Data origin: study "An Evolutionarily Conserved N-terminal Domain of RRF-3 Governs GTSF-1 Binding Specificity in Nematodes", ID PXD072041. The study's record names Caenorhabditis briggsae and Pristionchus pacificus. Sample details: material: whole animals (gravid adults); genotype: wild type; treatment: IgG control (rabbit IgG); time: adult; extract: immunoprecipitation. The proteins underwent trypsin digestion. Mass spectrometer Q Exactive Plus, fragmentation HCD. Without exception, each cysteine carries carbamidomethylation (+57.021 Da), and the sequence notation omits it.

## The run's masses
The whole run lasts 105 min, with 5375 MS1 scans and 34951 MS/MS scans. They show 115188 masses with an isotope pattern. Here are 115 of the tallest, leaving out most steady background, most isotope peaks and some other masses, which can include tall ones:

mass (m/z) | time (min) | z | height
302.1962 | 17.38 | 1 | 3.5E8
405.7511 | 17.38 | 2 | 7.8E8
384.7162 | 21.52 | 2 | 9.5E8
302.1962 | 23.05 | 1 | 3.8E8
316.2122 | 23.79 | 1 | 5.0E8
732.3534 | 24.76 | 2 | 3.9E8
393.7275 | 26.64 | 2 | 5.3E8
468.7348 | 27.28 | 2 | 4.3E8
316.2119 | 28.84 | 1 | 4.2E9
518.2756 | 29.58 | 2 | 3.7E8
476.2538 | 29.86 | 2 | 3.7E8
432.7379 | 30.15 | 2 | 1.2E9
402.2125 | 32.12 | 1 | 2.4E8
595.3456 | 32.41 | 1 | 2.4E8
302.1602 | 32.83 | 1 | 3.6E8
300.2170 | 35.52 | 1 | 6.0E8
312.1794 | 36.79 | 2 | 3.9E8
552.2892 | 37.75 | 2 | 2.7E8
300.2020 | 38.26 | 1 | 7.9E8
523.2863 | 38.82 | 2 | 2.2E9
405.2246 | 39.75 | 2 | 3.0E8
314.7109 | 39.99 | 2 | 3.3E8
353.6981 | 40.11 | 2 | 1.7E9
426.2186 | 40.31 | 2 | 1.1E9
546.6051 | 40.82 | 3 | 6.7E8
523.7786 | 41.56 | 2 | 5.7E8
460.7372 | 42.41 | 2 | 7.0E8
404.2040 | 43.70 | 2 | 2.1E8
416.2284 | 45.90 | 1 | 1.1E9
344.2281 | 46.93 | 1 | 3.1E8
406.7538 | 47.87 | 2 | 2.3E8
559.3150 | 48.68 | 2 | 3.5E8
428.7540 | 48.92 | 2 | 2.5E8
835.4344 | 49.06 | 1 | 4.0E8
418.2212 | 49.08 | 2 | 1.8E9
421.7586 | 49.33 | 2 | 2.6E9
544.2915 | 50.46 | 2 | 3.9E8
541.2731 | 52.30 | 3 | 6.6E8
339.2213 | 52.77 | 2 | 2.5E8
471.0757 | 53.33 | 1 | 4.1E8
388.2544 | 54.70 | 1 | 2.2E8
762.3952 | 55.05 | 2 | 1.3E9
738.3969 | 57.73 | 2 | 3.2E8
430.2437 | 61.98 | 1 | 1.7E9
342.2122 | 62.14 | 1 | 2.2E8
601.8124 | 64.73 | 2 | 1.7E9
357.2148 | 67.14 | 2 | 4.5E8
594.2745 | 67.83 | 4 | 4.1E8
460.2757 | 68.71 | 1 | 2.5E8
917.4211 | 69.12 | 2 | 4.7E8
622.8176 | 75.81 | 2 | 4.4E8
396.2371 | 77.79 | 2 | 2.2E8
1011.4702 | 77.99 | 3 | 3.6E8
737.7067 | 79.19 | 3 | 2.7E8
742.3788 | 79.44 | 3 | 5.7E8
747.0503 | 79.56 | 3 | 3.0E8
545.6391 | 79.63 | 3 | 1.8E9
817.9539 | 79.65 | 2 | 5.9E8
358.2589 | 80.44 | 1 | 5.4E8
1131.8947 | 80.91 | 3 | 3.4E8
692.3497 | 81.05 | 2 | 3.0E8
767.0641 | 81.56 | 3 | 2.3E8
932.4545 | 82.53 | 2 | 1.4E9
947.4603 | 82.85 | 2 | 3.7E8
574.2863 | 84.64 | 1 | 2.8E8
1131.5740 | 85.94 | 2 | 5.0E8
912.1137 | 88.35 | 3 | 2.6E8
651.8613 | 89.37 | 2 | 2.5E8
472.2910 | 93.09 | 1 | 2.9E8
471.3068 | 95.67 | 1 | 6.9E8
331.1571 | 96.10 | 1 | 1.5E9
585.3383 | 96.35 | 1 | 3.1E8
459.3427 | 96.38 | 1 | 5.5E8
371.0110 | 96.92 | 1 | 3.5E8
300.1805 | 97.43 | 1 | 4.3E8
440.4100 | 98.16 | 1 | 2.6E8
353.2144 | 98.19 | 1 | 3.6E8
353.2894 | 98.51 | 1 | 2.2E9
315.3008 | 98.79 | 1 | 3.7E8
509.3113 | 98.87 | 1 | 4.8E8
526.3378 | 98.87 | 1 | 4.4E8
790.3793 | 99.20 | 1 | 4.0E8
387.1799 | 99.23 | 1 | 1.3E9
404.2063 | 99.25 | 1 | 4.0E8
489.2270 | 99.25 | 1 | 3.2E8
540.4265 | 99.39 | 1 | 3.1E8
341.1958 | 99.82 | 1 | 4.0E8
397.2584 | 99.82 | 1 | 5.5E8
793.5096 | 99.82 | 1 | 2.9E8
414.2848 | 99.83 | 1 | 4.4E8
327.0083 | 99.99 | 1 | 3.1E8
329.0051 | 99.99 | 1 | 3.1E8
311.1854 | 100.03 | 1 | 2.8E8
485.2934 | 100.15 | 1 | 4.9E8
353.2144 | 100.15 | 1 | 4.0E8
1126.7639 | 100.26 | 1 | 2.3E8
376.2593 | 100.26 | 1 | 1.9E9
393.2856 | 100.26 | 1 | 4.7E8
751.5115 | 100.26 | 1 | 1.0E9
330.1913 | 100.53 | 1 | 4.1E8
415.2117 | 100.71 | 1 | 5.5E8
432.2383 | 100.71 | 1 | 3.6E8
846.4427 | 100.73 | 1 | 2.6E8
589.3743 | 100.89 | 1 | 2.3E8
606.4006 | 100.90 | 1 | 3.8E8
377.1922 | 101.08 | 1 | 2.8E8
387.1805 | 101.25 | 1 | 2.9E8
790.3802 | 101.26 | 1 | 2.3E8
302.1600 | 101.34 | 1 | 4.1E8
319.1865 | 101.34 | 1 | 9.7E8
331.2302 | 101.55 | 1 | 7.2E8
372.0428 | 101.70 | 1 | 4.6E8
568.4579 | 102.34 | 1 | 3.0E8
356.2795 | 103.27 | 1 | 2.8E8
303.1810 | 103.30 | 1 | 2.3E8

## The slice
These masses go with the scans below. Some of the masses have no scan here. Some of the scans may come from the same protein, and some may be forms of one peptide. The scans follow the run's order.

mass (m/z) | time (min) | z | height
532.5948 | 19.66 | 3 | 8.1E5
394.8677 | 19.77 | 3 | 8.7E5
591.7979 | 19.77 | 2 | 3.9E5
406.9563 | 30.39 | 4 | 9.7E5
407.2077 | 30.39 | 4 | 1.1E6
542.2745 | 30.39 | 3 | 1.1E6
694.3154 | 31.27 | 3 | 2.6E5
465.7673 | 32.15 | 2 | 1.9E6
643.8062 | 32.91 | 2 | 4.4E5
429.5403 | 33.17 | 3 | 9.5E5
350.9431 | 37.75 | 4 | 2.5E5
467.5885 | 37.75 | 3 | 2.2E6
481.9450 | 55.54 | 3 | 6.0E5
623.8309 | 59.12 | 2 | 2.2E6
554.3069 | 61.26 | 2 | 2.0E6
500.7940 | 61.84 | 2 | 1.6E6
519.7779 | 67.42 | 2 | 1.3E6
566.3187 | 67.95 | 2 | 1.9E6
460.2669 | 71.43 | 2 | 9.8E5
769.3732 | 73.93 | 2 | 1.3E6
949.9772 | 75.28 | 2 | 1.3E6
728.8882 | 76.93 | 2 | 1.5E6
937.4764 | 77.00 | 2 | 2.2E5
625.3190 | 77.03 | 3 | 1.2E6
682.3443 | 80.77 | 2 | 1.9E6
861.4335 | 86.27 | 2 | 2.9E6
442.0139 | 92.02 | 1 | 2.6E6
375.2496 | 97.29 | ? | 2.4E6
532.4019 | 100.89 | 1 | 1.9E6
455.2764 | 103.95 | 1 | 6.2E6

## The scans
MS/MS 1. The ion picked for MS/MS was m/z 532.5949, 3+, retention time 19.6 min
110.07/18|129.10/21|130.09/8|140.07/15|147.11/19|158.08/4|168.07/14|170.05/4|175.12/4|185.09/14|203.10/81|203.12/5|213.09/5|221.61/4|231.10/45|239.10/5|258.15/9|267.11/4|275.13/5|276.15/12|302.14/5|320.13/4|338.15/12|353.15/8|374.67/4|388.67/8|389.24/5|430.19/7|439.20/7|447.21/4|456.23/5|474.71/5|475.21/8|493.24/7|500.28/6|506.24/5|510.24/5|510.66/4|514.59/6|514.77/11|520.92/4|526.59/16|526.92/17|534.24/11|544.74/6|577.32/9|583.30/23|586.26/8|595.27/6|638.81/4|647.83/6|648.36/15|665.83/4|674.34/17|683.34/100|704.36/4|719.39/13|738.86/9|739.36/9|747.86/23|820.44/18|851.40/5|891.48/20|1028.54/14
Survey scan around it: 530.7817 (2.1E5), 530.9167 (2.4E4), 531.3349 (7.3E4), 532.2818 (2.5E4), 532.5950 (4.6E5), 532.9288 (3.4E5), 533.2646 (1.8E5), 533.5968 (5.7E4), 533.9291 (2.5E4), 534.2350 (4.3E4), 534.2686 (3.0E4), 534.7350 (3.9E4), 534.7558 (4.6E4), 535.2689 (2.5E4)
Assigned peaks: imm. H (110.07), y1-H2O+ (129.10), y1-NH3+ (130.09), y1+ (147.11), a2+ (203.10), b2-H2O+ (213.09), b2+ (231.10), y2-H2O+ (258.15), internal EH (267.11), internal HH (275.13), y2+ (276.15), b3+ (302.14), internal AEH-H2O (320.13), internal AEH (338.15), b6++ (353.15), b7++ (388.67), y3+ (389.24), b8-H2O++ (430.19), b8++ (439.20), internal HHAT (447.21), b9++ (474.71), internal AEHH (475.21), b10++ (510.24), y10++ (514.77), parent-H2O+++ (526.59), parent-NH3+++ (526.92), b11-H2O++ (544.74), y5+ (577.32), y11++ (583.30), b12-H2O++ (595.27), y12-H2O++ (638.81), y12++ (647.83), y6+ (648.36), y13-H2O++ (674.34), y13++ (683.34), y7+ (719.39), y14-H2O++ (738.86), y14-NH3++ (739.36), y14++ (747.86), y8+ (820.44), y9+ (891.48), y10+ (1028.54)
Ranking:
1) TEAEHHATAASTLEK - 99%

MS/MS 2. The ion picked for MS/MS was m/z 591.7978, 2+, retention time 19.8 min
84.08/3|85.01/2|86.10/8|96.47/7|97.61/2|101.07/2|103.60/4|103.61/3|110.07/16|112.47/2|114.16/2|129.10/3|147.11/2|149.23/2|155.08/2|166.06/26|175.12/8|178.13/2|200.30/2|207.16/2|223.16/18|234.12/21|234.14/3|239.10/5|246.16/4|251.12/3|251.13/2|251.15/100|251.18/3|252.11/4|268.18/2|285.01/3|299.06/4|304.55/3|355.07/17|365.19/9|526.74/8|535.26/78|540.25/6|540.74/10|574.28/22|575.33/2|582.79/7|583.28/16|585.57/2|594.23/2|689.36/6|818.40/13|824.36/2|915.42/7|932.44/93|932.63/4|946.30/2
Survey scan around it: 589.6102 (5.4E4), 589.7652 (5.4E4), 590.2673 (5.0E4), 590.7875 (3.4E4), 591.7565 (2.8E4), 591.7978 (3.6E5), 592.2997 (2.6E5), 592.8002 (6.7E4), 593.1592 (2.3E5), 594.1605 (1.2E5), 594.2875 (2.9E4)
Assigned peaks: imm. L/I (86.10), imm. H (110.07), y1+ (175.12), a2+ (223.16), y2+ (246.16), b2+ (251.15), internal HN (252.11), b3+ (365.19), y9-NH3++ (526.74), y9++ (535.26), parent-H2O++ (582.79), parent-NH3++ (583.28), y6+ (689.36), y7+ (818.40), b7+ (824.36), y8-NH3+ (915.42), y8+ (932.44)
Ranking:
1) LHNENSELAR - 99%

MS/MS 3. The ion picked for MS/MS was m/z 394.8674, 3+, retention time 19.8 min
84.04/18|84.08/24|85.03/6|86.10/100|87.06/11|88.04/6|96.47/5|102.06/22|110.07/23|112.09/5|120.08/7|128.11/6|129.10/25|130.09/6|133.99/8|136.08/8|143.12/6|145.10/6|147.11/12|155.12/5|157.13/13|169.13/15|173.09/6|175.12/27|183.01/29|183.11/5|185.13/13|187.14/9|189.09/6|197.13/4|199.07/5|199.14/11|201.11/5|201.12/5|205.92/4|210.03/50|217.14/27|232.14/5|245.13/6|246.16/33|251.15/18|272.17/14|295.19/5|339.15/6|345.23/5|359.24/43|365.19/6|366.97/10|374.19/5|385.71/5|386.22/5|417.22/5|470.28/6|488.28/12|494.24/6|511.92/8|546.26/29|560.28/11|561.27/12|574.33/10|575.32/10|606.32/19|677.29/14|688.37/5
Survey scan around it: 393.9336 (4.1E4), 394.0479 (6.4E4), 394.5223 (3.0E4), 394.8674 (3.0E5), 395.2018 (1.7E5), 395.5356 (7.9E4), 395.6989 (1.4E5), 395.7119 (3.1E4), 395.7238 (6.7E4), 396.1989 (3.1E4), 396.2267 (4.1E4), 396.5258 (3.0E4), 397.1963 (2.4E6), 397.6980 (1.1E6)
The same neutral mass as scan 2, in a different charge state and at about the same time. Shared peaks include that scan's b2+, b3+, y1+ and y2+.
Assigned peaks: imm. E-H2O (84.04), imm. L/I (86.10), imm. N (87.06), imm. E (102.06), imm. H (110.07), imm. R-NH3 (112.09), y1+ (175.12), y2+ (246.16), b2+ (251.15), b6-H2O++ (339.15), y3+ (359.24), b3+ (365.19), y4-H2O+ (470.28), y4+ (488.28), b4+ (494.24), y5+ (575.32), b6-H2O+ (677.29)
Ranking:
1) LHNENSELAR - 99%

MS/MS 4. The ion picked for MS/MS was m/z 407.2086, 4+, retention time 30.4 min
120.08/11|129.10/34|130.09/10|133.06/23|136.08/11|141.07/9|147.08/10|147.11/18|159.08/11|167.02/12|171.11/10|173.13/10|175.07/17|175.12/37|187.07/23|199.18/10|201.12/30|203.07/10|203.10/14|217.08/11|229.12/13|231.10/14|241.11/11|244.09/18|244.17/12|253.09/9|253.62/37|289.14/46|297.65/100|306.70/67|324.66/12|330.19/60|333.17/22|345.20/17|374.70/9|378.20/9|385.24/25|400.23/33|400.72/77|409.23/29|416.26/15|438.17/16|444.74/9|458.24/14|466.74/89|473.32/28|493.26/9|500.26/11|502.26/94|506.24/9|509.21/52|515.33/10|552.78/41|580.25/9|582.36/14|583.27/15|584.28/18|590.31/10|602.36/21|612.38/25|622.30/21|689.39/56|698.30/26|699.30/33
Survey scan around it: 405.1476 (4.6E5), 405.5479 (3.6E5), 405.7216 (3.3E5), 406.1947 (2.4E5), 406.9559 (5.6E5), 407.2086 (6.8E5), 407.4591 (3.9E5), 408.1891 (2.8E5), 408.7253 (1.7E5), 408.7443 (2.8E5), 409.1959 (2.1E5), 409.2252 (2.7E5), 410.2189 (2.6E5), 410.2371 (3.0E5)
Assigned peaks: y1+ (175.12), y6++ (345.20), y7-H2O++ (400.23), y7-NH3++ (400.72), y7++ (409.23), b4+ (438.17), y8++ (466.74), y4+ (473.32), y9-H2O++ (493.26), y9++ (502.26), b5+ (509.21), y5+ (602.36), b6+ (622.30), y6+ (689.39)
Ranking:
1) GQHDALADQSEGLKR selected as M+1 - 99%

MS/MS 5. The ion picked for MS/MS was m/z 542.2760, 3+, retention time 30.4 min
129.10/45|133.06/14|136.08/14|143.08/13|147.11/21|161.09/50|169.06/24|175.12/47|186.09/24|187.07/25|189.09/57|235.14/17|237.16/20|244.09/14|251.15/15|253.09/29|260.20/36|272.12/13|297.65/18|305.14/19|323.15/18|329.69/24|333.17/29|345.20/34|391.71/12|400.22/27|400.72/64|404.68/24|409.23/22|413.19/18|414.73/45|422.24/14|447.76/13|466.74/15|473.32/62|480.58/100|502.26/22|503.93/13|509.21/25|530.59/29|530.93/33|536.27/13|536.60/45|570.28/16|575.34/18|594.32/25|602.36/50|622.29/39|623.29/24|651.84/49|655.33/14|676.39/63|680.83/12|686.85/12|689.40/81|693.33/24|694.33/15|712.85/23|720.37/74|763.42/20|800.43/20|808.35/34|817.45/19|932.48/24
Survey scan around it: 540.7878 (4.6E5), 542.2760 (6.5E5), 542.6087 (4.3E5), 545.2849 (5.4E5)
Assigned peaks: b2-NH3+ (169.06), y1+ (175.12), b2+ (186.09), internal DA (187.07), y4++ (237.16), internal DQ (244.09), internal HD (253.09), b3-H2O+ (305.14), b3+ (323.15), y6++ (345.20), y7-H2O++ (400.22), y7-NH3++ (400.72), b8++ (404.68), y7++ (409.23), y8++ (466.74), y4+ (473.32), y13+++ (480.58), y9++ (502.26), b5+ (509.21), parent-H2O+++ (536.27), parent-NH3+++ (536.60), y11++ (594.32), y5+ (602.36), b6+ (622.29), y12++ (651.84), y6+ (689.40), b7+ (693.33), y13++ (720.37), y7-NH3+ (800.43), b8+ (808.35), y7+ (817.45), y8+ (932.48)
Ranking:
1) GQHDALADQSEGLKR - 99%

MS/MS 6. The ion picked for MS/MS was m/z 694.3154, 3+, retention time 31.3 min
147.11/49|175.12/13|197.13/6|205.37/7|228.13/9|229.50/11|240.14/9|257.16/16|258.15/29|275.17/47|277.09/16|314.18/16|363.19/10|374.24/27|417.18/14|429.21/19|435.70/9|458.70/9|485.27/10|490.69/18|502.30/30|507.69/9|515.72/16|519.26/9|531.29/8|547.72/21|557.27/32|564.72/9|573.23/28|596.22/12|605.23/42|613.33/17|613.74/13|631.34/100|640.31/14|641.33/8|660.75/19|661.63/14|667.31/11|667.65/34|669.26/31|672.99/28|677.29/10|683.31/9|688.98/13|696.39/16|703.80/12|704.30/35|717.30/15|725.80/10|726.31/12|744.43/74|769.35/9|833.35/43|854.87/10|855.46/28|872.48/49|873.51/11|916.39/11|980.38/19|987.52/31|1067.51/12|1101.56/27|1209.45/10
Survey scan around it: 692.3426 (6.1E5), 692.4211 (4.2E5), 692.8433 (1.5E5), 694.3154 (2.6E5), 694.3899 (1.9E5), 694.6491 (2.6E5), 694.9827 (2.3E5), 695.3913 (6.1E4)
Assigned peaks: y1+ (147.11), internal QV (228.13), y2-H2O+ (257.16), y2-NH3+ (258.15), y2+ (275.17), internal M(+15.99)E (277.09), b3+ (314.18), y3+ (374.24), b8++ (417.18), b4+ (429.21), y4-NH3+ (485.27), b9++ (490.69), y4+ (502.30), b10++ (547.72), b6+ (557.27), b11-H2O++ (596.22), b11++ (605.23), y5-H2O+ (613.33), y5+ (631.34), b12-NH3++ (660.75), b12++ (669.26), parent-CH4SO+++ (672.99), b7+ (704.30), b13-NH3++ (717.30), b13++ (725.80), b13++ isotope (726.31), y6+ (744.43), b8-CH4SO+ (769.35), b8+ (833.35), y7-NH3+ (855.46), y7+ (872.48), b9-CH4SO+ (916.39), b9+ (980.38), y8+ (987.52), y9+ (1101.56), b11+ (1209.45)
Ranking:
1) KGQDGAM(+15.99)EM(+15.99)NDQIEQVQK - 99%

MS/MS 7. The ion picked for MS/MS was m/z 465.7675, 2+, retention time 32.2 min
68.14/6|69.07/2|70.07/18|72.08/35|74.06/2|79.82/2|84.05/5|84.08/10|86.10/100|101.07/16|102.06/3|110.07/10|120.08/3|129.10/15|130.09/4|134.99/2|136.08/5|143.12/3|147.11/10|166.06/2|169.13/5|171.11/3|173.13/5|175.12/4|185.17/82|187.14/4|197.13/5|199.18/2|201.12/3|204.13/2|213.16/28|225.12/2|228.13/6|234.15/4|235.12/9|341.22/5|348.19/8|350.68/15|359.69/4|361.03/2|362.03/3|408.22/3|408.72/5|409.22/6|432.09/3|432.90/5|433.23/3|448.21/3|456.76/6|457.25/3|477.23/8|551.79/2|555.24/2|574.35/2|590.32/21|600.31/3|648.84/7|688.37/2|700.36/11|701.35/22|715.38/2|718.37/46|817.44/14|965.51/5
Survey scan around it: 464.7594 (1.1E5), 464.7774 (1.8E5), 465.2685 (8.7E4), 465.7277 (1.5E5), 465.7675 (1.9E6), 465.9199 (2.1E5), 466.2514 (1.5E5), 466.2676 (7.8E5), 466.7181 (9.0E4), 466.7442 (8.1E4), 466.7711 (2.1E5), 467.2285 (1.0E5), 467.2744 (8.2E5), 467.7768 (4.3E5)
Assigned peaks: imm. V (72.08), imm. E-H2O (84.05), imm. K-NH3 (84.08), imm. L/I (86.10), imm. Q (101.07), imm. E (102.06), y1-H2O+ (129.10), y1-NH3+ (130.09), y1+ (147.11), a2+ (185.17), b2+ (213.16), internal VQ (228.13), y2+ (234.15), b3+ (341.22), y3+ (348.19), y6-H2O++ (350.68), y6++ (359.69), y7++ (409.22), parent-H2O++ (456.76), parent-NH3++ (457.25), y4+ (477.23), y5+ (590.32), y6-H2O+ (700.36), y6-NH3+ (701.35), y6+ (718.37), y7+ (817.44)
Ranking:
1) IVQLENSK - 99%

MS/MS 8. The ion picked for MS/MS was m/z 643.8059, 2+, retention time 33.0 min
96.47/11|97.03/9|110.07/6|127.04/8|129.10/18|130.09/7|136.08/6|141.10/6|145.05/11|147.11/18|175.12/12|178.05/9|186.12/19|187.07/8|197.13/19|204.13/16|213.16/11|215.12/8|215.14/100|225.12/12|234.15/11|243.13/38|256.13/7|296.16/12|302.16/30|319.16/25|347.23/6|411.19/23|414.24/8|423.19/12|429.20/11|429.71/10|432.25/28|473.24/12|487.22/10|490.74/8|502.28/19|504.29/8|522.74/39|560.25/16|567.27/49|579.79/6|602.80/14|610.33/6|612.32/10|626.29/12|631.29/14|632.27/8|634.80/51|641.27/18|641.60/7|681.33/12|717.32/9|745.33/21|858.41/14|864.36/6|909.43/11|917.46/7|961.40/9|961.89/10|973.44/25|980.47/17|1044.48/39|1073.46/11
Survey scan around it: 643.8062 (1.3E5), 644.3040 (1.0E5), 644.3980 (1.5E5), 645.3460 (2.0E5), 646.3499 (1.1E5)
Assigned peaks: imm. H (110.07), y1-H2O+ (129.10), y1-NH3+ (130.09), y1+ (147.11), internal AD (187.07), a2+ (215.14), b2-H2O+ (225.12), b2+ (243.13), b3-H2O+ (296.16), b4-H2O+ (411.19), y3+ (423.19), b4+ (429.20), y7++ (429.71), y8++ (487.22), y9-CH4SO++ (490.74), y9++ (522.74), y4+ (560.25), y5+ (631.29), parent-H2O++ (634.80), y6-CH4SO+ (681.33), y6+ (745.33), y7+ (858.41), y8+ (973.44), y9+ (1044.48)
Ranking:
1) EIADLNAHM(+15.99)EK - 99%

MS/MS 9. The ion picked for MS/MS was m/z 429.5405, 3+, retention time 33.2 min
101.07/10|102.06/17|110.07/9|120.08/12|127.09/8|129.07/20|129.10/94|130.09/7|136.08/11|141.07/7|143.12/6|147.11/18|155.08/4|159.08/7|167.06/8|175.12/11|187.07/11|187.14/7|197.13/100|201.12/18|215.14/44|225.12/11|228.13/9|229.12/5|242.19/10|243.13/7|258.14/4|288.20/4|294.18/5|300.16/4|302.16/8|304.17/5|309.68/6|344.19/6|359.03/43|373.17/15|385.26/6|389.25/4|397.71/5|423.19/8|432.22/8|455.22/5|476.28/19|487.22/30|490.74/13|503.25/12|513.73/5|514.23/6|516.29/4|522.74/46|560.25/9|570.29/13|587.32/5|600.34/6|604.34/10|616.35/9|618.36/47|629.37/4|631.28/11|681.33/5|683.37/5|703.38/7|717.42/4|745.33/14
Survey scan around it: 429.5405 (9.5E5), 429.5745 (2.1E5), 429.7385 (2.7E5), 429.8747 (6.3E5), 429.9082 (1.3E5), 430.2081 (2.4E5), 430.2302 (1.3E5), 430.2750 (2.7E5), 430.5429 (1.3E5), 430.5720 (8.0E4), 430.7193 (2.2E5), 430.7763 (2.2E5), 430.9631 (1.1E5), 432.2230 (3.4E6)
Same neutral mass as scan 8, at another charge and at about the same time. Shared peaks include that scan's b2+, y1+, y3+, y4+, y5+, y6+, y8++ and y9++.
Assigned peaks: a1+ (102.06), imm. H (110.07), y1-H2O+ (129.10), y1-NH3+ (130.09), y1+ (147.11), a2+ (215.14), b2-H2O+ (225.12), b2+ (243.13), y2-H2O+ (258.14), y6++ (373.17), y3+ (423.19), y8-CH4SO++ (455.22), y8++ (487.22), y9-CH4SO++ (490.74), y9-NH3++ (514.23), y9++ (522.74), y4+ (560.25), y5+ (631.28), y6-CH4SO+ (681.33), y6+ (745.33)
Ranking:
1) EIADLNAHM(+15.99)EK - 99%

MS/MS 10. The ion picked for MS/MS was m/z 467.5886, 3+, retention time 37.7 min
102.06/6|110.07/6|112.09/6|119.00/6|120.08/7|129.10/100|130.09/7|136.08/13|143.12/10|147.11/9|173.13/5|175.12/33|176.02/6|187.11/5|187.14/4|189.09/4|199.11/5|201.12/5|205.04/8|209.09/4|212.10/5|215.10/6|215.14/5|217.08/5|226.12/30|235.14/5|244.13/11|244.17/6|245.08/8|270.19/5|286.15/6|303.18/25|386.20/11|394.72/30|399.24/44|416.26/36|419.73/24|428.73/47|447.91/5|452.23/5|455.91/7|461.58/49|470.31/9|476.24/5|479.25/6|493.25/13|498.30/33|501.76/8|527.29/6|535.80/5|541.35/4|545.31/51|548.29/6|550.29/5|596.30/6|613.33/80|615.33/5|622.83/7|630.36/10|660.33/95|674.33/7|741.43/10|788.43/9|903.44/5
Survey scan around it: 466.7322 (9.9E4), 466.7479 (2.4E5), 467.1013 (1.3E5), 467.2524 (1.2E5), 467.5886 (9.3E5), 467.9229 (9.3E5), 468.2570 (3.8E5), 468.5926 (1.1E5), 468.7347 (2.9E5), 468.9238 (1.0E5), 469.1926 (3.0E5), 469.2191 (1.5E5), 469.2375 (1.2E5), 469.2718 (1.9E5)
Assigned peaks: imm. E (102.06), imm. R-NH3 (112.09), y1+ (175.12), internal VD-CO (187.11), internal VD (215.10), internal DE-CO (217.08), internal DK (244.13), internal DE (245.08), b2+ (270.19), y2-NH3+ (286.15), y2+ (303.18), y6-NH3++ (386.20), y6++ (394.72), b3+ (399.24), y3+ (416.26), b7-H2O++ (419.73), b7++ (428.73), y7++ (452.23), parent-H2O+++ (461.58), a4+ (470.31), b8++ (493.25), b4+ (498.30), y8++ (501.76), y4-H2O+ (527.29), y4+ (545.31), b5-NH3+ (596.30), b5+ (613.33), y10++ (622.83), y5+ (660.33), b6+ (741.43), y6+ (788.43)
Ranking:
1) RLEVDKDELQR - 99%

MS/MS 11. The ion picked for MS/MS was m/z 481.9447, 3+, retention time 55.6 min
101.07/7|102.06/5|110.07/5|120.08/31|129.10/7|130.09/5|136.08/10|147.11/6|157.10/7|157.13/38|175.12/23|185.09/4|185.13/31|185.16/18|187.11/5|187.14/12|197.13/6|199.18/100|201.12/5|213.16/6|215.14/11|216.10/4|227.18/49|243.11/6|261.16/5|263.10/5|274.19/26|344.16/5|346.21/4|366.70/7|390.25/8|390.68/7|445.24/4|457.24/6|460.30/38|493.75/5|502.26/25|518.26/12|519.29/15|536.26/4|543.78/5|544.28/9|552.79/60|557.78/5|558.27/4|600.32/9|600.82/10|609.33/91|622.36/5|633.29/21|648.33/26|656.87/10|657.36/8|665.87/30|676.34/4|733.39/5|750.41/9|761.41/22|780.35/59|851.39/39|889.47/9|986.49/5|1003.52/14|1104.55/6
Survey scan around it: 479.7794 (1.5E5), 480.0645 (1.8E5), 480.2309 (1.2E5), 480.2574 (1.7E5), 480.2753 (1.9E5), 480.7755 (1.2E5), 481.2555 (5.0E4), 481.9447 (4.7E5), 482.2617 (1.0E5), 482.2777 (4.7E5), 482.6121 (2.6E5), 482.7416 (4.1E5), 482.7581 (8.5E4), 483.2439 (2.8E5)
Assigned peaks: imm. Q (101.07), imm. E (102.06), y1+ (175.12), internal LT-CO (187.14), internal LT-H2O (197.13), a2+ (199.18), internal LT (215.14), internal TN (216.10), b2+ (227.18), internal NQ (243.11), internal TNQ (344.16), y3+ (390.25), y7++ (445.24), internal LTNQ (457.24), y8-NH3++ (493.75), y8++ (502.26), y4+ (519.29), y9-H2O++ (543.78), y9-NH3++ (544.28), y9++ (552.79), y10-H2O++ (600.32), y10-NH3++ (600.82), y10++ (609.33), y5+ (648.33), y11-H2O++ (656.87), y11-NH3++ (657.36), y11++ (665.87), y6+ (761.41), y7+ (889.47), y8-NH3+ (986.49), y8+ (1003.52)
Ranking:
1) ILLTNQLEESKR - 99%

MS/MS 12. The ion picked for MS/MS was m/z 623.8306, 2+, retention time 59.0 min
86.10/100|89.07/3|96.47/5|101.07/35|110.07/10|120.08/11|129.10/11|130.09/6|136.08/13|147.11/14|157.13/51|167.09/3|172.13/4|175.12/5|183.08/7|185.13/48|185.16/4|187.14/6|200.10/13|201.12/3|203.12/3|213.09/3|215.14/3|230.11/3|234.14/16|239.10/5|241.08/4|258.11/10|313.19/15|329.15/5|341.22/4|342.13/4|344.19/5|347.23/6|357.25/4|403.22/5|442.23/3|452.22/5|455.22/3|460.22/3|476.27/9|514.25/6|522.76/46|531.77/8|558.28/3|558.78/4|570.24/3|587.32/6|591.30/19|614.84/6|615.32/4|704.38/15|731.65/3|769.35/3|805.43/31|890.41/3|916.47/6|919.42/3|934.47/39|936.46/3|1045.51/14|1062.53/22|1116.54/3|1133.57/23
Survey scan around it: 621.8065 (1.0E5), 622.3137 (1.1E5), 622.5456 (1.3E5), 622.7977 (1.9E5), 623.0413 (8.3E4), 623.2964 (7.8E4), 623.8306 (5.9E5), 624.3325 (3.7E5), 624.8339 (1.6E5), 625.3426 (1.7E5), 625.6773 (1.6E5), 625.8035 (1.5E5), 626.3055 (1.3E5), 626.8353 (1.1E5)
Assigned peaks: imm. L/I (86.10), imm. Q (101.07), y1-H2O+ (129.10), y1-NH3+ (130.09), y1+ (147.11), a2+ (157.13), b2+ (185.13), internal TL-CO (187.14), internal AQ (200.10), internal LS (201.12), internal TL (215.14), internal QE-CO (230.11), y2+ (234.14), internal QE (258.11), b3+ (313.19), internal AQE (329.15), y3+ (347.23), y7++ (403.22), b4+ (442.23), y4+ (476.27), y9-H2O++ (522.76), y9++ (531.77), y10-H2O++ (558.28), y10-NH3++ (558.78), y5+ (591.30), y6+ (704.38), y7+ (805.43), y8-H2O+ (916.47), y8+ (934.47), y9-NH3+ (1045.51), y9+ (1062.53), y10-NH3+ (1116.54), y10+ (1133.57)
Ranking:
1) IAQETLDELSK - 99%

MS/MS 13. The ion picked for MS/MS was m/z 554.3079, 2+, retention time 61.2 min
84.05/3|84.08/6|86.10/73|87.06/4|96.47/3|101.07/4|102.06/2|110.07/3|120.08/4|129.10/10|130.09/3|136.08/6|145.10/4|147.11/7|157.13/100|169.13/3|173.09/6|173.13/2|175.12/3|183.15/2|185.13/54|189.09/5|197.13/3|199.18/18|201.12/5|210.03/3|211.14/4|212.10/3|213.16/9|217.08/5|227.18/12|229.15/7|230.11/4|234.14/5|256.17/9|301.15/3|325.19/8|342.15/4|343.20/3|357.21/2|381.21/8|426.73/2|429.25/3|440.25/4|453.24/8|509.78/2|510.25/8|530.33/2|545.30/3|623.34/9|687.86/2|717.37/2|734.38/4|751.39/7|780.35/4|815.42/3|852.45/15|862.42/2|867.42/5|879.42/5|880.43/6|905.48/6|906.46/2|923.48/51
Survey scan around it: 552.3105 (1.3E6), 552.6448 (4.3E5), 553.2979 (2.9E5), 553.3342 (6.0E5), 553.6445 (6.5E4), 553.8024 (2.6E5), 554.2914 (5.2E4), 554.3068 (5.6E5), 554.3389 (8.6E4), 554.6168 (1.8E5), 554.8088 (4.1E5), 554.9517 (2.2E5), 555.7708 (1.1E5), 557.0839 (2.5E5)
Assigned peaks: imm. E-H2O (84.05), imm. K-NH3 (84.08), imm. L/I (86.10), imm. Q (101.07), imm. E (102.06), imm. F (120.08), y1-H2O+ (129.10), y1-NH3+ (130.09), internal AT-CO (145.10), y1+ (147.11), a2+ (157.13), internal AT (173.09), b2+ (185.13), internal TQ-H2O (212.10), internal TQ (230.11), y2+ (234.14), b3+ (256.17), internal ATQ (301.15), internal TQI-H2O (325.19), internal TQI (343.20), b4+ (357.21), y3+ (381.21), y7++ (426.73), y8-H2O++ (453.24), y9-H2O++ (509.78), y4+ (510.25), parent-H2O++ (545.30), y5+ (623.34), y6-NH3+ (734.38), y6+ (751.39), y7+ (852.45), y8-H2O+ (905.48), y8-NH3+ (906.46), y8+ (923.48)
Ranking:
1) AIATQIEFSK - 99%

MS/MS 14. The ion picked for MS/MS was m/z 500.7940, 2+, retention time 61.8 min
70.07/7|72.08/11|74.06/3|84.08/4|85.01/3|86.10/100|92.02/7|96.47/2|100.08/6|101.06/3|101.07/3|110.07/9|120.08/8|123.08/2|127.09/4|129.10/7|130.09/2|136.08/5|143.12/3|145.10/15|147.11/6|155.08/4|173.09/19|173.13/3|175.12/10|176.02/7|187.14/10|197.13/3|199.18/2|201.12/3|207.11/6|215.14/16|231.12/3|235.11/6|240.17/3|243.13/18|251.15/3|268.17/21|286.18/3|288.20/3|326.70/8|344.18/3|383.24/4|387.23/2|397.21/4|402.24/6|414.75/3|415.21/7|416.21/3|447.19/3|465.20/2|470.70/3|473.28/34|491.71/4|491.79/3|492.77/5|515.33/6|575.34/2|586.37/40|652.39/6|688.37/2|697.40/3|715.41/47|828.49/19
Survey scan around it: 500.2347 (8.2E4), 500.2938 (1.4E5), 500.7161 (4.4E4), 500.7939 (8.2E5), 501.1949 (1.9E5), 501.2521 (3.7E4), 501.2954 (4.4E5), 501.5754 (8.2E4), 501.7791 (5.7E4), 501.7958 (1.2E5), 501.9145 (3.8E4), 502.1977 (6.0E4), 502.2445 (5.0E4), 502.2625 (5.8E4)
Assigned peaks: imm. T (74.06), imm. L/I (86.10), imm. Q (101.07), a2+ (145.10), b2-H2O+ (155.08), b2+ (173.09), y1+ (175.12), internal TI-CO (187.14), internal TI-H2O (197.13), internal TI (215.14), internal IE (243.13), b3-H2O+ (268.17), b3+ (286.18), y2+ (288.20), internal TIE (344.18), a4+ (387.23), b4-H2O+ (397.21), y7++ (414.75), b4+ (415.21), y4+ (473.28), parent-H2O++ (491.79), y5+ (586.37), y6-H2O+ (697.40), y6+ (715.41), y7+ (828.49)
Ranking:
1) ATIEIGQIR - 99%

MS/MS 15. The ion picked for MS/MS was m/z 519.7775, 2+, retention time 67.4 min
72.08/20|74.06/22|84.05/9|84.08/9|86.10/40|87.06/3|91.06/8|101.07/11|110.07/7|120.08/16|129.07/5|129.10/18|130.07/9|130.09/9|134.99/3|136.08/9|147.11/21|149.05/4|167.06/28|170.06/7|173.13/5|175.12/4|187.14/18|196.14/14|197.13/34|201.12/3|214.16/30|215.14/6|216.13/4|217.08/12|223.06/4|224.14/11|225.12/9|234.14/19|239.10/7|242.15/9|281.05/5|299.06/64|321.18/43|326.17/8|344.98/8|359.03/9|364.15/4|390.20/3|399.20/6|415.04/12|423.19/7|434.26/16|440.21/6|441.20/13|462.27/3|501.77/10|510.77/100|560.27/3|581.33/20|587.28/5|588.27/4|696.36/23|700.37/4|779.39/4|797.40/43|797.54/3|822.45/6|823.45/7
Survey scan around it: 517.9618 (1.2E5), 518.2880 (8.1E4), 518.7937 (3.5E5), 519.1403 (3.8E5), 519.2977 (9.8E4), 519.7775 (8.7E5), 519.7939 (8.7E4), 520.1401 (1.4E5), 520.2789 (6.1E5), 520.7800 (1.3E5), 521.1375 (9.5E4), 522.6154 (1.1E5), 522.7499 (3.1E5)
Assigned peaks: imm. T (74.06), imm. Q-NH3 (84.05), imm. K-NH3 (84.08), imm. L/I (86.10), a1+ (101.07), imm. F (120.08), y1-H2O+ (129.10), y1-NH3+ (130.09), y1+ (147.11), internal IS-CO (173.13), internal LT-CO (187.14), internal LT-H2O (197.13), internal IS (201.12), a2+ (214.16), internal LT (215.14), y2-H2O+ (216.13), internal TD (217.08), b2-H2O+ (224.14), b2-NH3+ (225.12), y2+ (234.14), b2+ (242.15), y3+ (321.18), b3-NH3+ (326.17), internal TDF (364.15), y7-H2O++ (390.20), y7++ (399.20), y4+ (434.26), b4-H2O+ (440.21), b4-NH3+ (441.20), parent-H2O++ (510.77), y5+ (581.33), b5-H2O+ (587.28), b5-NH3+ (588.27), y6+ (696.36), b6-H2O+ (700.37), y7-H2O+ (779.39), y7+ (797.40)
Ranking:
1) QLTDFISSK - 99%

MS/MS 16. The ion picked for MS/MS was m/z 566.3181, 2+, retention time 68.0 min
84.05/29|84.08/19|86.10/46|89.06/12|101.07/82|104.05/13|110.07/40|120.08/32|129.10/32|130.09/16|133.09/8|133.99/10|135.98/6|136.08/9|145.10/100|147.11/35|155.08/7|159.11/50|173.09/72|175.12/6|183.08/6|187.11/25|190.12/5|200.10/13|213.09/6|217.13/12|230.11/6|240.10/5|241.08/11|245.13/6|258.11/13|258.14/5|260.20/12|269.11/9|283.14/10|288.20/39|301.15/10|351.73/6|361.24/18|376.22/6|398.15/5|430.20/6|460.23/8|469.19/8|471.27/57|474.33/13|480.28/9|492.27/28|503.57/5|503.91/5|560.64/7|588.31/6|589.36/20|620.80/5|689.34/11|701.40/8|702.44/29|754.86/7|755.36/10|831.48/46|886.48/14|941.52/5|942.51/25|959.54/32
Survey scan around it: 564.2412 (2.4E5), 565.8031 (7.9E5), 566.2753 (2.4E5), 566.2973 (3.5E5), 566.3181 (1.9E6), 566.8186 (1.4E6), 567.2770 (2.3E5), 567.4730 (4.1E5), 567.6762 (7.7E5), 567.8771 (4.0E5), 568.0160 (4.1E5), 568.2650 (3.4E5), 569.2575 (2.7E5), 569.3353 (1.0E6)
Assigned peaks: imm. E-H2O (84.05), imm. K-NH3 (84.08), imm. L/I (86.10), imm. Q (101.07), y1-H2O+ (129.10), y1-NH3+ (130.09), a2+ (145.10), y1+ (147.11), b2-H2O+ (155.08), b2+ (173.09), internal AQ (200.10), internal QE-CO (230.11), internal QE-H2O (240.10), internal QE (258.11), y2+ (260.20), b3-H2O+ (283.14), b3+ (301.15), y6++ (351.73), y3+ (361.24), y8-H2O++ (471.27), y4+ (474.33), y8++ (480.28), y5+ (589.36), y6+ (702.44), y7+ (831.48), y8-H2O+ (941.52), y8-NH3+ (942.51), y8+ (959.54)
Ranking:
1) TAQELDLTLK - 99%

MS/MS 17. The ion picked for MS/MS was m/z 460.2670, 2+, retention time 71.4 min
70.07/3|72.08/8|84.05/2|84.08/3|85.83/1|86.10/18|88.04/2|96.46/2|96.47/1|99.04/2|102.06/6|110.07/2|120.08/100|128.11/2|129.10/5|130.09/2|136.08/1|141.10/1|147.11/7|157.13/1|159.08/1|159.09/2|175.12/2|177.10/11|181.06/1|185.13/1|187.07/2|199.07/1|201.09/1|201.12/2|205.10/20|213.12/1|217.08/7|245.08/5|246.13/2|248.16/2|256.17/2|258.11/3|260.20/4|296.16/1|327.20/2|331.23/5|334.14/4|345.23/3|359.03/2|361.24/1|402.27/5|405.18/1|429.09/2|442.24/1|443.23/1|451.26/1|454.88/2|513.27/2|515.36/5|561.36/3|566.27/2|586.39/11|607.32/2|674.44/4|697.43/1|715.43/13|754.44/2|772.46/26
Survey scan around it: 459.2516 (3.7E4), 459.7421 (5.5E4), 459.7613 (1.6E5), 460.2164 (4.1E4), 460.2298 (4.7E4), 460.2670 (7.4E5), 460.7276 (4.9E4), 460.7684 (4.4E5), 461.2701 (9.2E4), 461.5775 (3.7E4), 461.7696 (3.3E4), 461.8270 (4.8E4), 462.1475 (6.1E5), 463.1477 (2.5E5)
Assigned peaks: imm. E-H2O (84.05), imm. K-NH3 (84.08), imm. L/I (86.10), imm. E (102.06), imm. F (120.08), y1-H2O+ (129.10), y1-NH3+ (130.09), y1+ (147.11), internal AL-CO (157.13), internal GE-CO (159.08), a2+ (177.10), internal AL (185.13), internal GE (187.07), internal EA (201.09), b2+ (205.10), internal ALA (256.17), internal GEA (258.11), y2+ (260.20), internal ALAA (327.20), y3+ (331.23), b3+ (334.14), y4+ (402.27), b4+ (405.18), parent-H2O++ (451.26), y5+ (515.36), y6+ (586.39), y7-H2O+ (697.43), y7+ (715.43), y8-H2O+ (754.44), y8+ (772.46)
Ranking:
1) FGEALAALK - 99%

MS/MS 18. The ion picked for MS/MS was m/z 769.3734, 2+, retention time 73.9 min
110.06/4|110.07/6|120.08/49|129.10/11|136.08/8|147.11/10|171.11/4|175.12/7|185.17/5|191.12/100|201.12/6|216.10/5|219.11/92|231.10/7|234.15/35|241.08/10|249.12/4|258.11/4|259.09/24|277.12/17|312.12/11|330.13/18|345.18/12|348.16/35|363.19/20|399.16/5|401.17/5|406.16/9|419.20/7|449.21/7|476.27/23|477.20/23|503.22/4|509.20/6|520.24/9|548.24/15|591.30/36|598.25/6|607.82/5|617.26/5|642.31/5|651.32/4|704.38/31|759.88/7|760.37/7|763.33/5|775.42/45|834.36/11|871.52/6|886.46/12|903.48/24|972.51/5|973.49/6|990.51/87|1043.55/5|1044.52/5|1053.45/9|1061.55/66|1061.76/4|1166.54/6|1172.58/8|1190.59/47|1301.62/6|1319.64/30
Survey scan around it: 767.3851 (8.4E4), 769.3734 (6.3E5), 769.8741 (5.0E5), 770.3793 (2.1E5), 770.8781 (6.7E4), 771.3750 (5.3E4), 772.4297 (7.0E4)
Assigned peaks: imm. F (120.08), y1-H2O+ (129.10), y1+ (147.11), a2+ (191.12), internal SQ (216.10), b2+ (219.11), internal EE-CO (231.10), y2+ (234.15), internal EE-H2O (241.08), internal FE-CO (249.12), internal EE (259.09), internal FE (277.12), internal EEA-H2O (312.12), internal EEA (330.13), y3-H2O+ (345.18), b3+ (348.16), y3+ (363.19), internal FEE (406.16), a4+ (449.21), y4+ (476.27), b4+ (477.20), a5+ (520.24), b5+ (548.24), y5+ (591.30), b6-H2O+ (617.26), y12-H2O++ (651.32), y6+ (704.38), parent-H2O++ (760.37), b7+ (763.33), y7+ (775.42), b8+ (834.36), y8-NH3+ (886.46), y8+ (903.48), y9-H2O+ (972.51), y9-NH3+ (973.49), y9+ (990.51), y10-H2O+ (1043.55), y10-NH3+ (1044.52), y10+ (1061.55), y11-H2O+ (1172.58), y11+ (1190.59), y12-H2O+ (1301.62), y12+ (1319.64)
Ranking:
1) AFEEASQALDLESK - 99%

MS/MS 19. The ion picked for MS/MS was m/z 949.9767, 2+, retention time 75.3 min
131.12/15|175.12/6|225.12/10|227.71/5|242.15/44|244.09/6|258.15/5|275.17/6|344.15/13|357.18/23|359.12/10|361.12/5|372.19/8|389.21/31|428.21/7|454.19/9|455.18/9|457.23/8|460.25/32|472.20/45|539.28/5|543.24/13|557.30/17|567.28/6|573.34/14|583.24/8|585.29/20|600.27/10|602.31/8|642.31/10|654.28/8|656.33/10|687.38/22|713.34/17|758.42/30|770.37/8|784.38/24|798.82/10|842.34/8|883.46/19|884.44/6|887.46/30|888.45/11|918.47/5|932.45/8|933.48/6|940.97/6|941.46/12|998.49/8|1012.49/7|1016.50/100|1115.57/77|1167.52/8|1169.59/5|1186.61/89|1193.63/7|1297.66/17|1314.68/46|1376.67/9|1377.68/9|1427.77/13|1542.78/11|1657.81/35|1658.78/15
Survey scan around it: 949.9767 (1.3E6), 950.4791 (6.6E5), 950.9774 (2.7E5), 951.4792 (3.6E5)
Assigned peaks: b2-NH3+ (225.12), b2+ (242.15), internal QD (244.09), y2-NH3+ (258.15), y2+ (275.17), internal DDL (344.15), b3+ (357.18), internal QDD (359.12), y3-NH3+ (372.19), y3+ (389.21), internal DLQA (428.21), b4-H2O+ (454.19), b4-NH3+ (455.18), y4+ (460.25), b4+ (472.20), a5+ (557.30), b5-H2O+ (567.28), y5+ (573.34), b5+ (585.29), y6+ (687.38), b6+ (713.34), y7+ (758.42), b7+ (784.38), b8+ (883.46), y8+ (887.46), parent-H2O++ (940.97), parent-NH3++ (941.46), y9-H2O+ (998.49), b9+ (1012.49), y9+ (1016.50), y10+ (1115.57), y11-NH3+ (1169.59), y11+ (1186.61), y12+ (1314.68), y14+ (1542.78), y15+ (1657.81)
Ranking:
1) LQDDLQAVEEANLANQK - 99%

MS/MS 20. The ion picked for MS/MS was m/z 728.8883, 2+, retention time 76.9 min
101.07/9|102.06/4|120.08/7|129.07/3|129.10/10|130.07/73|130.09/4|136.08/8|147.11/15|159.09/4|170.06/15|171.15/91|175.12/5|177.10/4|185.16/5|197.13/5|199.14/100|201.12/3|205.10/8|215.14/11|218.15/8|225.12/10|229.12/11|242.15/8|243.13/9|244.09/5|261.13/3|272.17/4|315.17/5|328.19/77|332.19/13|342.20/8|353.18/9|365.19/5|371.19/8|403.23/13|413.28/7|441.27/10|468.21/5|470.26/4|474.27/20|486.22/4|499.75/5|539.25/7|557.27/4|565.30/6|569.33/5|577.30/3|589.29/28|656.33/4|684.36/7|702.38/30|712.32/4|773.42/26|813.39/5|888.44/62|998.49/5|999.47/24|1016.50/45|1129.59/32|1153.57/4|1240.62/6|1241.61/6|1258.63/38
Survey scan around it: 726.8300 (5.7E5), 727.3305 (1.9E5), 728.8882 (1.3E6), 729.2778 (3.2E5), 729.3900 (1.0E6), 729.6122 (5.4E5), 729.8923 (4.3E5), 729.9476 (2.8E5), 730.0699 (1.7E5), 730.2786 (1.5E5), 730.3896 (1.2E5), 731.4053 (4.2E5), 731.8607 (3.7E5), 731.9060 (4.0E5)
Assigned peaks: imm. Q (101.07), imm. E (102.06), y1-H2O+ (129.10), y1-NH3+ (130.09), y1+ (147.11), a2+ (171.15), b2+ (199.14), y2-NH3+ (201.12), internal EL-CO (215.14), y2+ (218.15), internal EL-H2O (225.12), internal VE (229.12), internal LQ (242.15), internal EL (243.13), internal QD (244.09), y3-NH3+ (315.17), b3+ (328.19), y3+ (332.19), internal VEL (342.20), internal ELQ-H2O (353.18), internal ELQ (371.19), y4+ (403.23), a4+ (413.28), b4+ (441.27), internal VELQ (470.26), y5+ (474.27), internal ELQD (486.22), y10-H2O++ (499.75), y11++ (565.30), b5+ (569.33), y6+ (589.29), b6+ (684.36), y7+ (702.38), y8+ (773.42), y9+ (888.44), y10-H2O+ (998.49), y10-NH3+ (999.47), y10+ (1016.50), y11+ (1129.59), y12-H2O+ (1240.62), y12-NH3+ (1241.61), y12+ (1258.63)
Ranking:
1) VVELQDALDAANAK - 99%

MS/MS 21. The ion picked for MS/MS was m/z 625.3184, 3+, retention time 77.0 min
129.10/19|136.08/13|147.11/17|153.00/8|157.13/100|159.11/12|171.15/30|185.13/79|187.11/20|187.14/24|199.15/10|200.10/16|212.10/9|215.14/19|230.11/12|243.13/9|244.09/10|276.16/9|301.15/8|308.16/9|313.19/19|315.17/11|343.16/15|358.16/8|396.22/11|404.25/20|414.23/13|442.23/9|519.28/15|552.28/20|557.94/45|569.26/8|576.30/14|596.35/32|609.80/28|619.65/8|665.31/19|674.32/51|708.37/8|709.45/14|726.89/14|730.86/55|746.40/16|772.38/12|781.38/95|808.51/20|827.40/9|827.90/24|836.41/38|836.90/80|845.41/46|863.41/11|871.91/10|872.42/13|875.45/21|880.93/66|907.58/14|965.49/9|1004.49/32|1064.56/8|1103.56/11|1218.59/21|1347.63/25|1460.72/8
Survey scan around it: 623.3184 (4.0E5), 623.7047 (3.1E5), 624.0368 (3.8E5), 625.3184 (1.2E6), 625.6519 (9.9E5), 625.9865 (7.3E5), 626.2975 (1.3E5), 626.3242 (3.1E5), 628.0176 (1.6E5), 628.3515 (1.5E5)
Assigned peaks: y1-H2O+ (129.10), y1+ (147.11), a2+ (157.13), b2+ (185.13), internal TL-CO (187.14), internal AQ (200.10), internal QT-H2O (212.10), internal TL (215.14), internal QT (230.11), internal LE (243.13), internal EN (244.09), y2+ (276.16), internal AQT (301.15), b3+ (313.19), internal NLD (343.16), internal LED (358.16), b4-H2O+ (396.22), y3+ (404.25), b4+ (414.23), y4+ (519.28), y9++ (552.28), y10++ (609.80), parent-NH3+++ (619.65), y11-H2O++ (665.31), y11++ (674.32), y12++ (730.86), y6+ (746.40), y13-H2O++ (772.38), y13++ (781.38), y14-H2O++ (836.41), y14-NH3++ (836.90), y14++ (845.41), y15-NH3++ (872.42), y7+ (875.45), y15++ (880.93), y8+ (1004.49), y9+ (1103.56), y10+ (1218.59), y11+ (1347.63), y12+ (1460.72)
Ranking:
1) LAQTLEDVEENLDKEK - 99%

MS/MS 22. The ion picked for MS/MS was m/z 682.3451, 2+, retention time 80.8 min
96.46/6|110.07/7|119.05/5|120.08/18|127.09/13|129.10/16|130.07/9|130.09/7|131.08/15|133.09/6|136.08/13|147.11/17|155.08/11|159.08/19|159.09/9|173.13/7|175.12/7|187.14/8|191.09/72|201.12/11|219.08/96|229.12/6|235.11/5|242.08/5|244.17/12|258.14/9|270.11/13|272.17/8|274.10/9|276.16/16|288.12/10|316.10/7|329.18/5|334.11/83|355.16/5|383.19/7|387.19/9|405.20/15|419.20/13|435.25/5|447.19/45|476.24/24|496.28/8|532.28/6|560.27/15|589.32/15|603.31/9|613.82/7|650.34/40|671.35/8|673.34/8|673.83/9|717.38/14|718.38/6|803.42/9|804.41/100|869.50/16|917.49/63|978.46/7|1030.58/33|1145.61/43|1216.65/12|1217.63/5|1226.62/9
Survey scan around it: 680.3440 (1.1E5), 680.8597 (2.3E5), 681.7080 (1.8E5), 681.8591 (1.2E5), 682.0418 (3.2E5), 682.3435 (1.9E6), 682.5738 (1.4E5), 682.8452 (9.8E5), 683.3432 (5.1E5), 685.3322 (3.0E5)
Assigned peaks: y1-H2O+ (129.10), y1-NH3+ (130.09), y1+ (147.11), b2-CH4SO+ (155.08), internal LS-CO (173.13), a2+ (191.09), internal LS (201.12), b2+ (219.08), internal DL (229.12), y2-H2O+ (258.14), b3-CH4SO+ (270.11), y2+ (276.16), b3-H2O+ (316.10), internal LSQ (329.18), b3+ (334.11), b4-CH4SO+ (383.19), y3-H2O+ (387.19), y3+ (405.20), a4+ (419.20), b4+ (447.19), y4+ (476.24), b5-CH4SO+ (496.28), a5+ (532.28), b5+ (560.27), y5+ (589.32), parent-CH4SO++ (650.34), parent-H2O++ (673.34), parent-NH3++ (673.83), y6+ (717.38), y7+ (804.41), y8+ (917.49), y9+ (1030.58), y10+ (1145.61), y11+ (1216.65)
Ranking:
1) M(+15.99)ADLLSQLAEEK - 99%

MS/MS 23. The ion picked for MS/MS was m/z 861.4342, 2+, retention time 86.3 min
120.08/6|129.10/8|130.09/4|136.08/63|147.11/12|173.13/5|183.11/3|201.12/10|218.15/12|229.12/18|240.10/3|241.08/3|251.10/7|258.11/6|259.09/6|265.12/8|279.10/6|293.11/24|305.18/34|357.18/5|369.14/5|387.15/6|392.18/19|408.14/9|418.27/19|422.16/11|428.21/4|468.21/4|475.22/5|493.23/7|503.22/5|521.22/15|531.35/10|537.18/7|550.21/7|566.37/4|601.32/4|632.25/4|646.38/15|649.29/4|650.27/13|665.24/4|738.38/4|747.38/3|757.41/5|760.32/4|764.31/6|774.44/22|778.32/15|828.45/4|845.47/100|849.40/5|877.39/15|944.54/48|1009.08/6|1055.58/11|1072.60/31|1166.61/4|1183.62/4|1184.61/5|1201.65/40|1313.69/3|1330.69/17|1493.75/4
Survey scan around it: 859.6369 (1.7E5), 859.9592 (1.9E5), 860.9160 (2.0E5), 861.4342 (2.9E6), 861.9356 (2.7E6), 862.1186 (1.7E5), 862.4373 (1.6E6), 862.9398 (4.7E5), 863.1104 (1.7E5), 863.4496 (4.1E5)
Assigned peaks: y1-H2O+ (129.10), y1-NH3+ (130.09), imm. Y (136.08), y1+ (147.11), a2+ (201.12), y2+ (218.15), b2+ (229.12), internal EQ-H2O (240.10), internal EE-H2O (241.08), internal DY-CO (251.10), internal EQ (258.11), internal EE (259.09), internal YE-CO (265.12), internal DY (279.10), internal YE (293.11), y3+ (305.18), internal EQV (357.18), internal EEQ-H2O (369.14), internal EEQ (387.15), b3+ (392.18), internal DYE (408.14), y4+ (418.27), internal YEE (422.16), internal EQVA (428.21), a4+ (493.23), b4-H2O+ (503.22), b4+ (521.22), y5+ (531.35), internal DYEE (537.18), internal YEEQ (550.21), y11++ (601.32), b5-H2O+ (632.25), y6+ (646.38), b5+ (650.27), y13-H2O++ (738.38), y13++ (747.38), y7-NH3+ (757.41), b6-H2O+ (760.32), y7+ (774.44), b6+ (778.32), y8-NH3+ (828.45), y8+ (845.47), a7+ (849.40), b7+ (877.39), y9+ (944.54), y10-NH3+ (1055.58), y10+ (1072.60), y11-H2O+ (1183.62), y11-NH3+ (1184.61), y11+ (1201.65), y12+ (1330.69), y13+ (1493.75)
Ranking:
1) LDYEEQVAQDILSAK - 99%

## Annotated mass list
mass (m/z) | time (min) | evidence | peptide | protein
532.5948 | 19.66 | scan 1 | TEAEHHATAASTLEK | Myo-2 (A0A2A6D0B2)
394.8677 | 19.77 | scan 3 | LHNENSELAR | Myo-2 (A0A2A6D0B2)
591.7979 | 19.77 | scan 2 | LHNENSELAR | Myo-2 (A0A2A6D0B2)
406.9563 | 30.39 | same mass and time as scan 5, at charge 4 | GQHDALADQSEGLKR | Myo-2 (A0A2A6D0B2)
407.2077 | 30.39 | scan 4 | GQHDALADQSEGLKR selected as M+1 | Myo-2 (A0A2A6D0B2)
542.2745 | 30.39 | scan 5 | GQHDALADQSEGLKR | Myo-2 (A0A2A6D0B2)
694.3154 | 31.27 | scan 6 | KGQDGAM(+15.99)EM(+15.99)NDQIEQVQK | Myo-2 (A0A2A6D0B2)
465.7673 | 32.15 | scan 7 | IVQLENSK | Myo-2 (A0A2A6D0B2)
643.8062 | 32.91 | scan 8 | EIADLNAHM(+15.99)EK | Myo-2 (A0A2A6D0B2)
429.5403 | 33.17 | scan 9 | EIADLNAHM(+15.99)EK | Myo-2 (A0A2A6D0B2)
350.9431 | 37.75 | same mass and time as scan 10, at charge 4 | RLEVDKDELQR | Myo-2 (A0A2A6D0B2)
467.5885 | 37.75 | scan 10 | RLEVDKDELQR | Myo-2 (A0A2A6D0B2)
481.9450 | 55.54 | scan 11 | ILLTNQLEESKR | Myo-2 (A0A2A6D0B2)
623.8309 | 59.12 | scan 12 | IAQETLDELSK | Myo-2 (A0A2A6D0B2)
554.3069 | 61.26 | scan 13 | AIATQIEFSK | Myo-2 (A0A2A6D0B2)
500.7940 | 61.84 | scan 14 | ATIEIGQIR | Myo-2 (A0A2A6D0B2)
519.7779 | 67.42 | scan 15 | QLTDFISSK | Myo-2 (A0A2A6D0B2)
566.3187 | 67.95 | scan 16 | TAQELDLTLK | Myo-2 (A0A2A6D0B2)
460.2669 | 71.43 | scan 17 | FGEALAALK | Myo-2 (A0A2A6D0B2)
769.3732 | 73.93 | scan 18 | AFEEASQALDLESK | Myo-2 (A0A2A6D0B2)
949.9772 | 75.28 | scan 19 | LQDDLQAVEEANLANQK | Myo-2 (A0A2A6D0B2)
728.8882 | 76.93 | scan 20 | VVELQDALDAANAK | Myo-2 (A0A2A6D0B2)
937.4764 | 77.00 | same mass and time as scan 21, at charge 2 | LAQTLEDVEENLDKEK | Myo-2 (A0A2A6D0B2)
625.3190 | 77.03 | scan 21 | LAQTLEDVEENLDKEK | Myo-2 (A0A2A6D0B2)
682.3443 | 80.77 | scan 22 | M(+15.99)ADLLSQLAEEK | Myo-2 (A0A2A6D0B2)
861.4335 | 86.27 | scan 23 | LDYEEQVAQDILSAK | Myo-2 (A0A2A6D0B2)
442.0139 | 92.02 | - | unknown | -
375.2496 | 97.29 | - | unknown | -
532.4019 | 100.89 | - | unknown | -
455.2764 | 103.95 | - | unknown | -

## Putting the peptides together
- Scans 1, 2, 3, 4, 5, 6, 7, 8, 9, 10, 11, 12, 13, 14, 15, 16, 17, 18, 19, 20, 21, 22 and 23: 20 peptides of Myo-2 (WBGene00116910, A0A2A6D0B2, Pristionchus pacificus). These scans cover residues 1668-1678, 1711-1725, 1738-1747, 1791-1807, 1812-1827, 1846-1856, 1900-1911, 1941-1950, 1970-1978, 1980-1997, 2012-2025, 2054-2062, 2065-2074, 2091-2102, 2159-2180, 2192-2206, 2248-2262, 2294-2304 and 2323-2331 of its 2692 residues.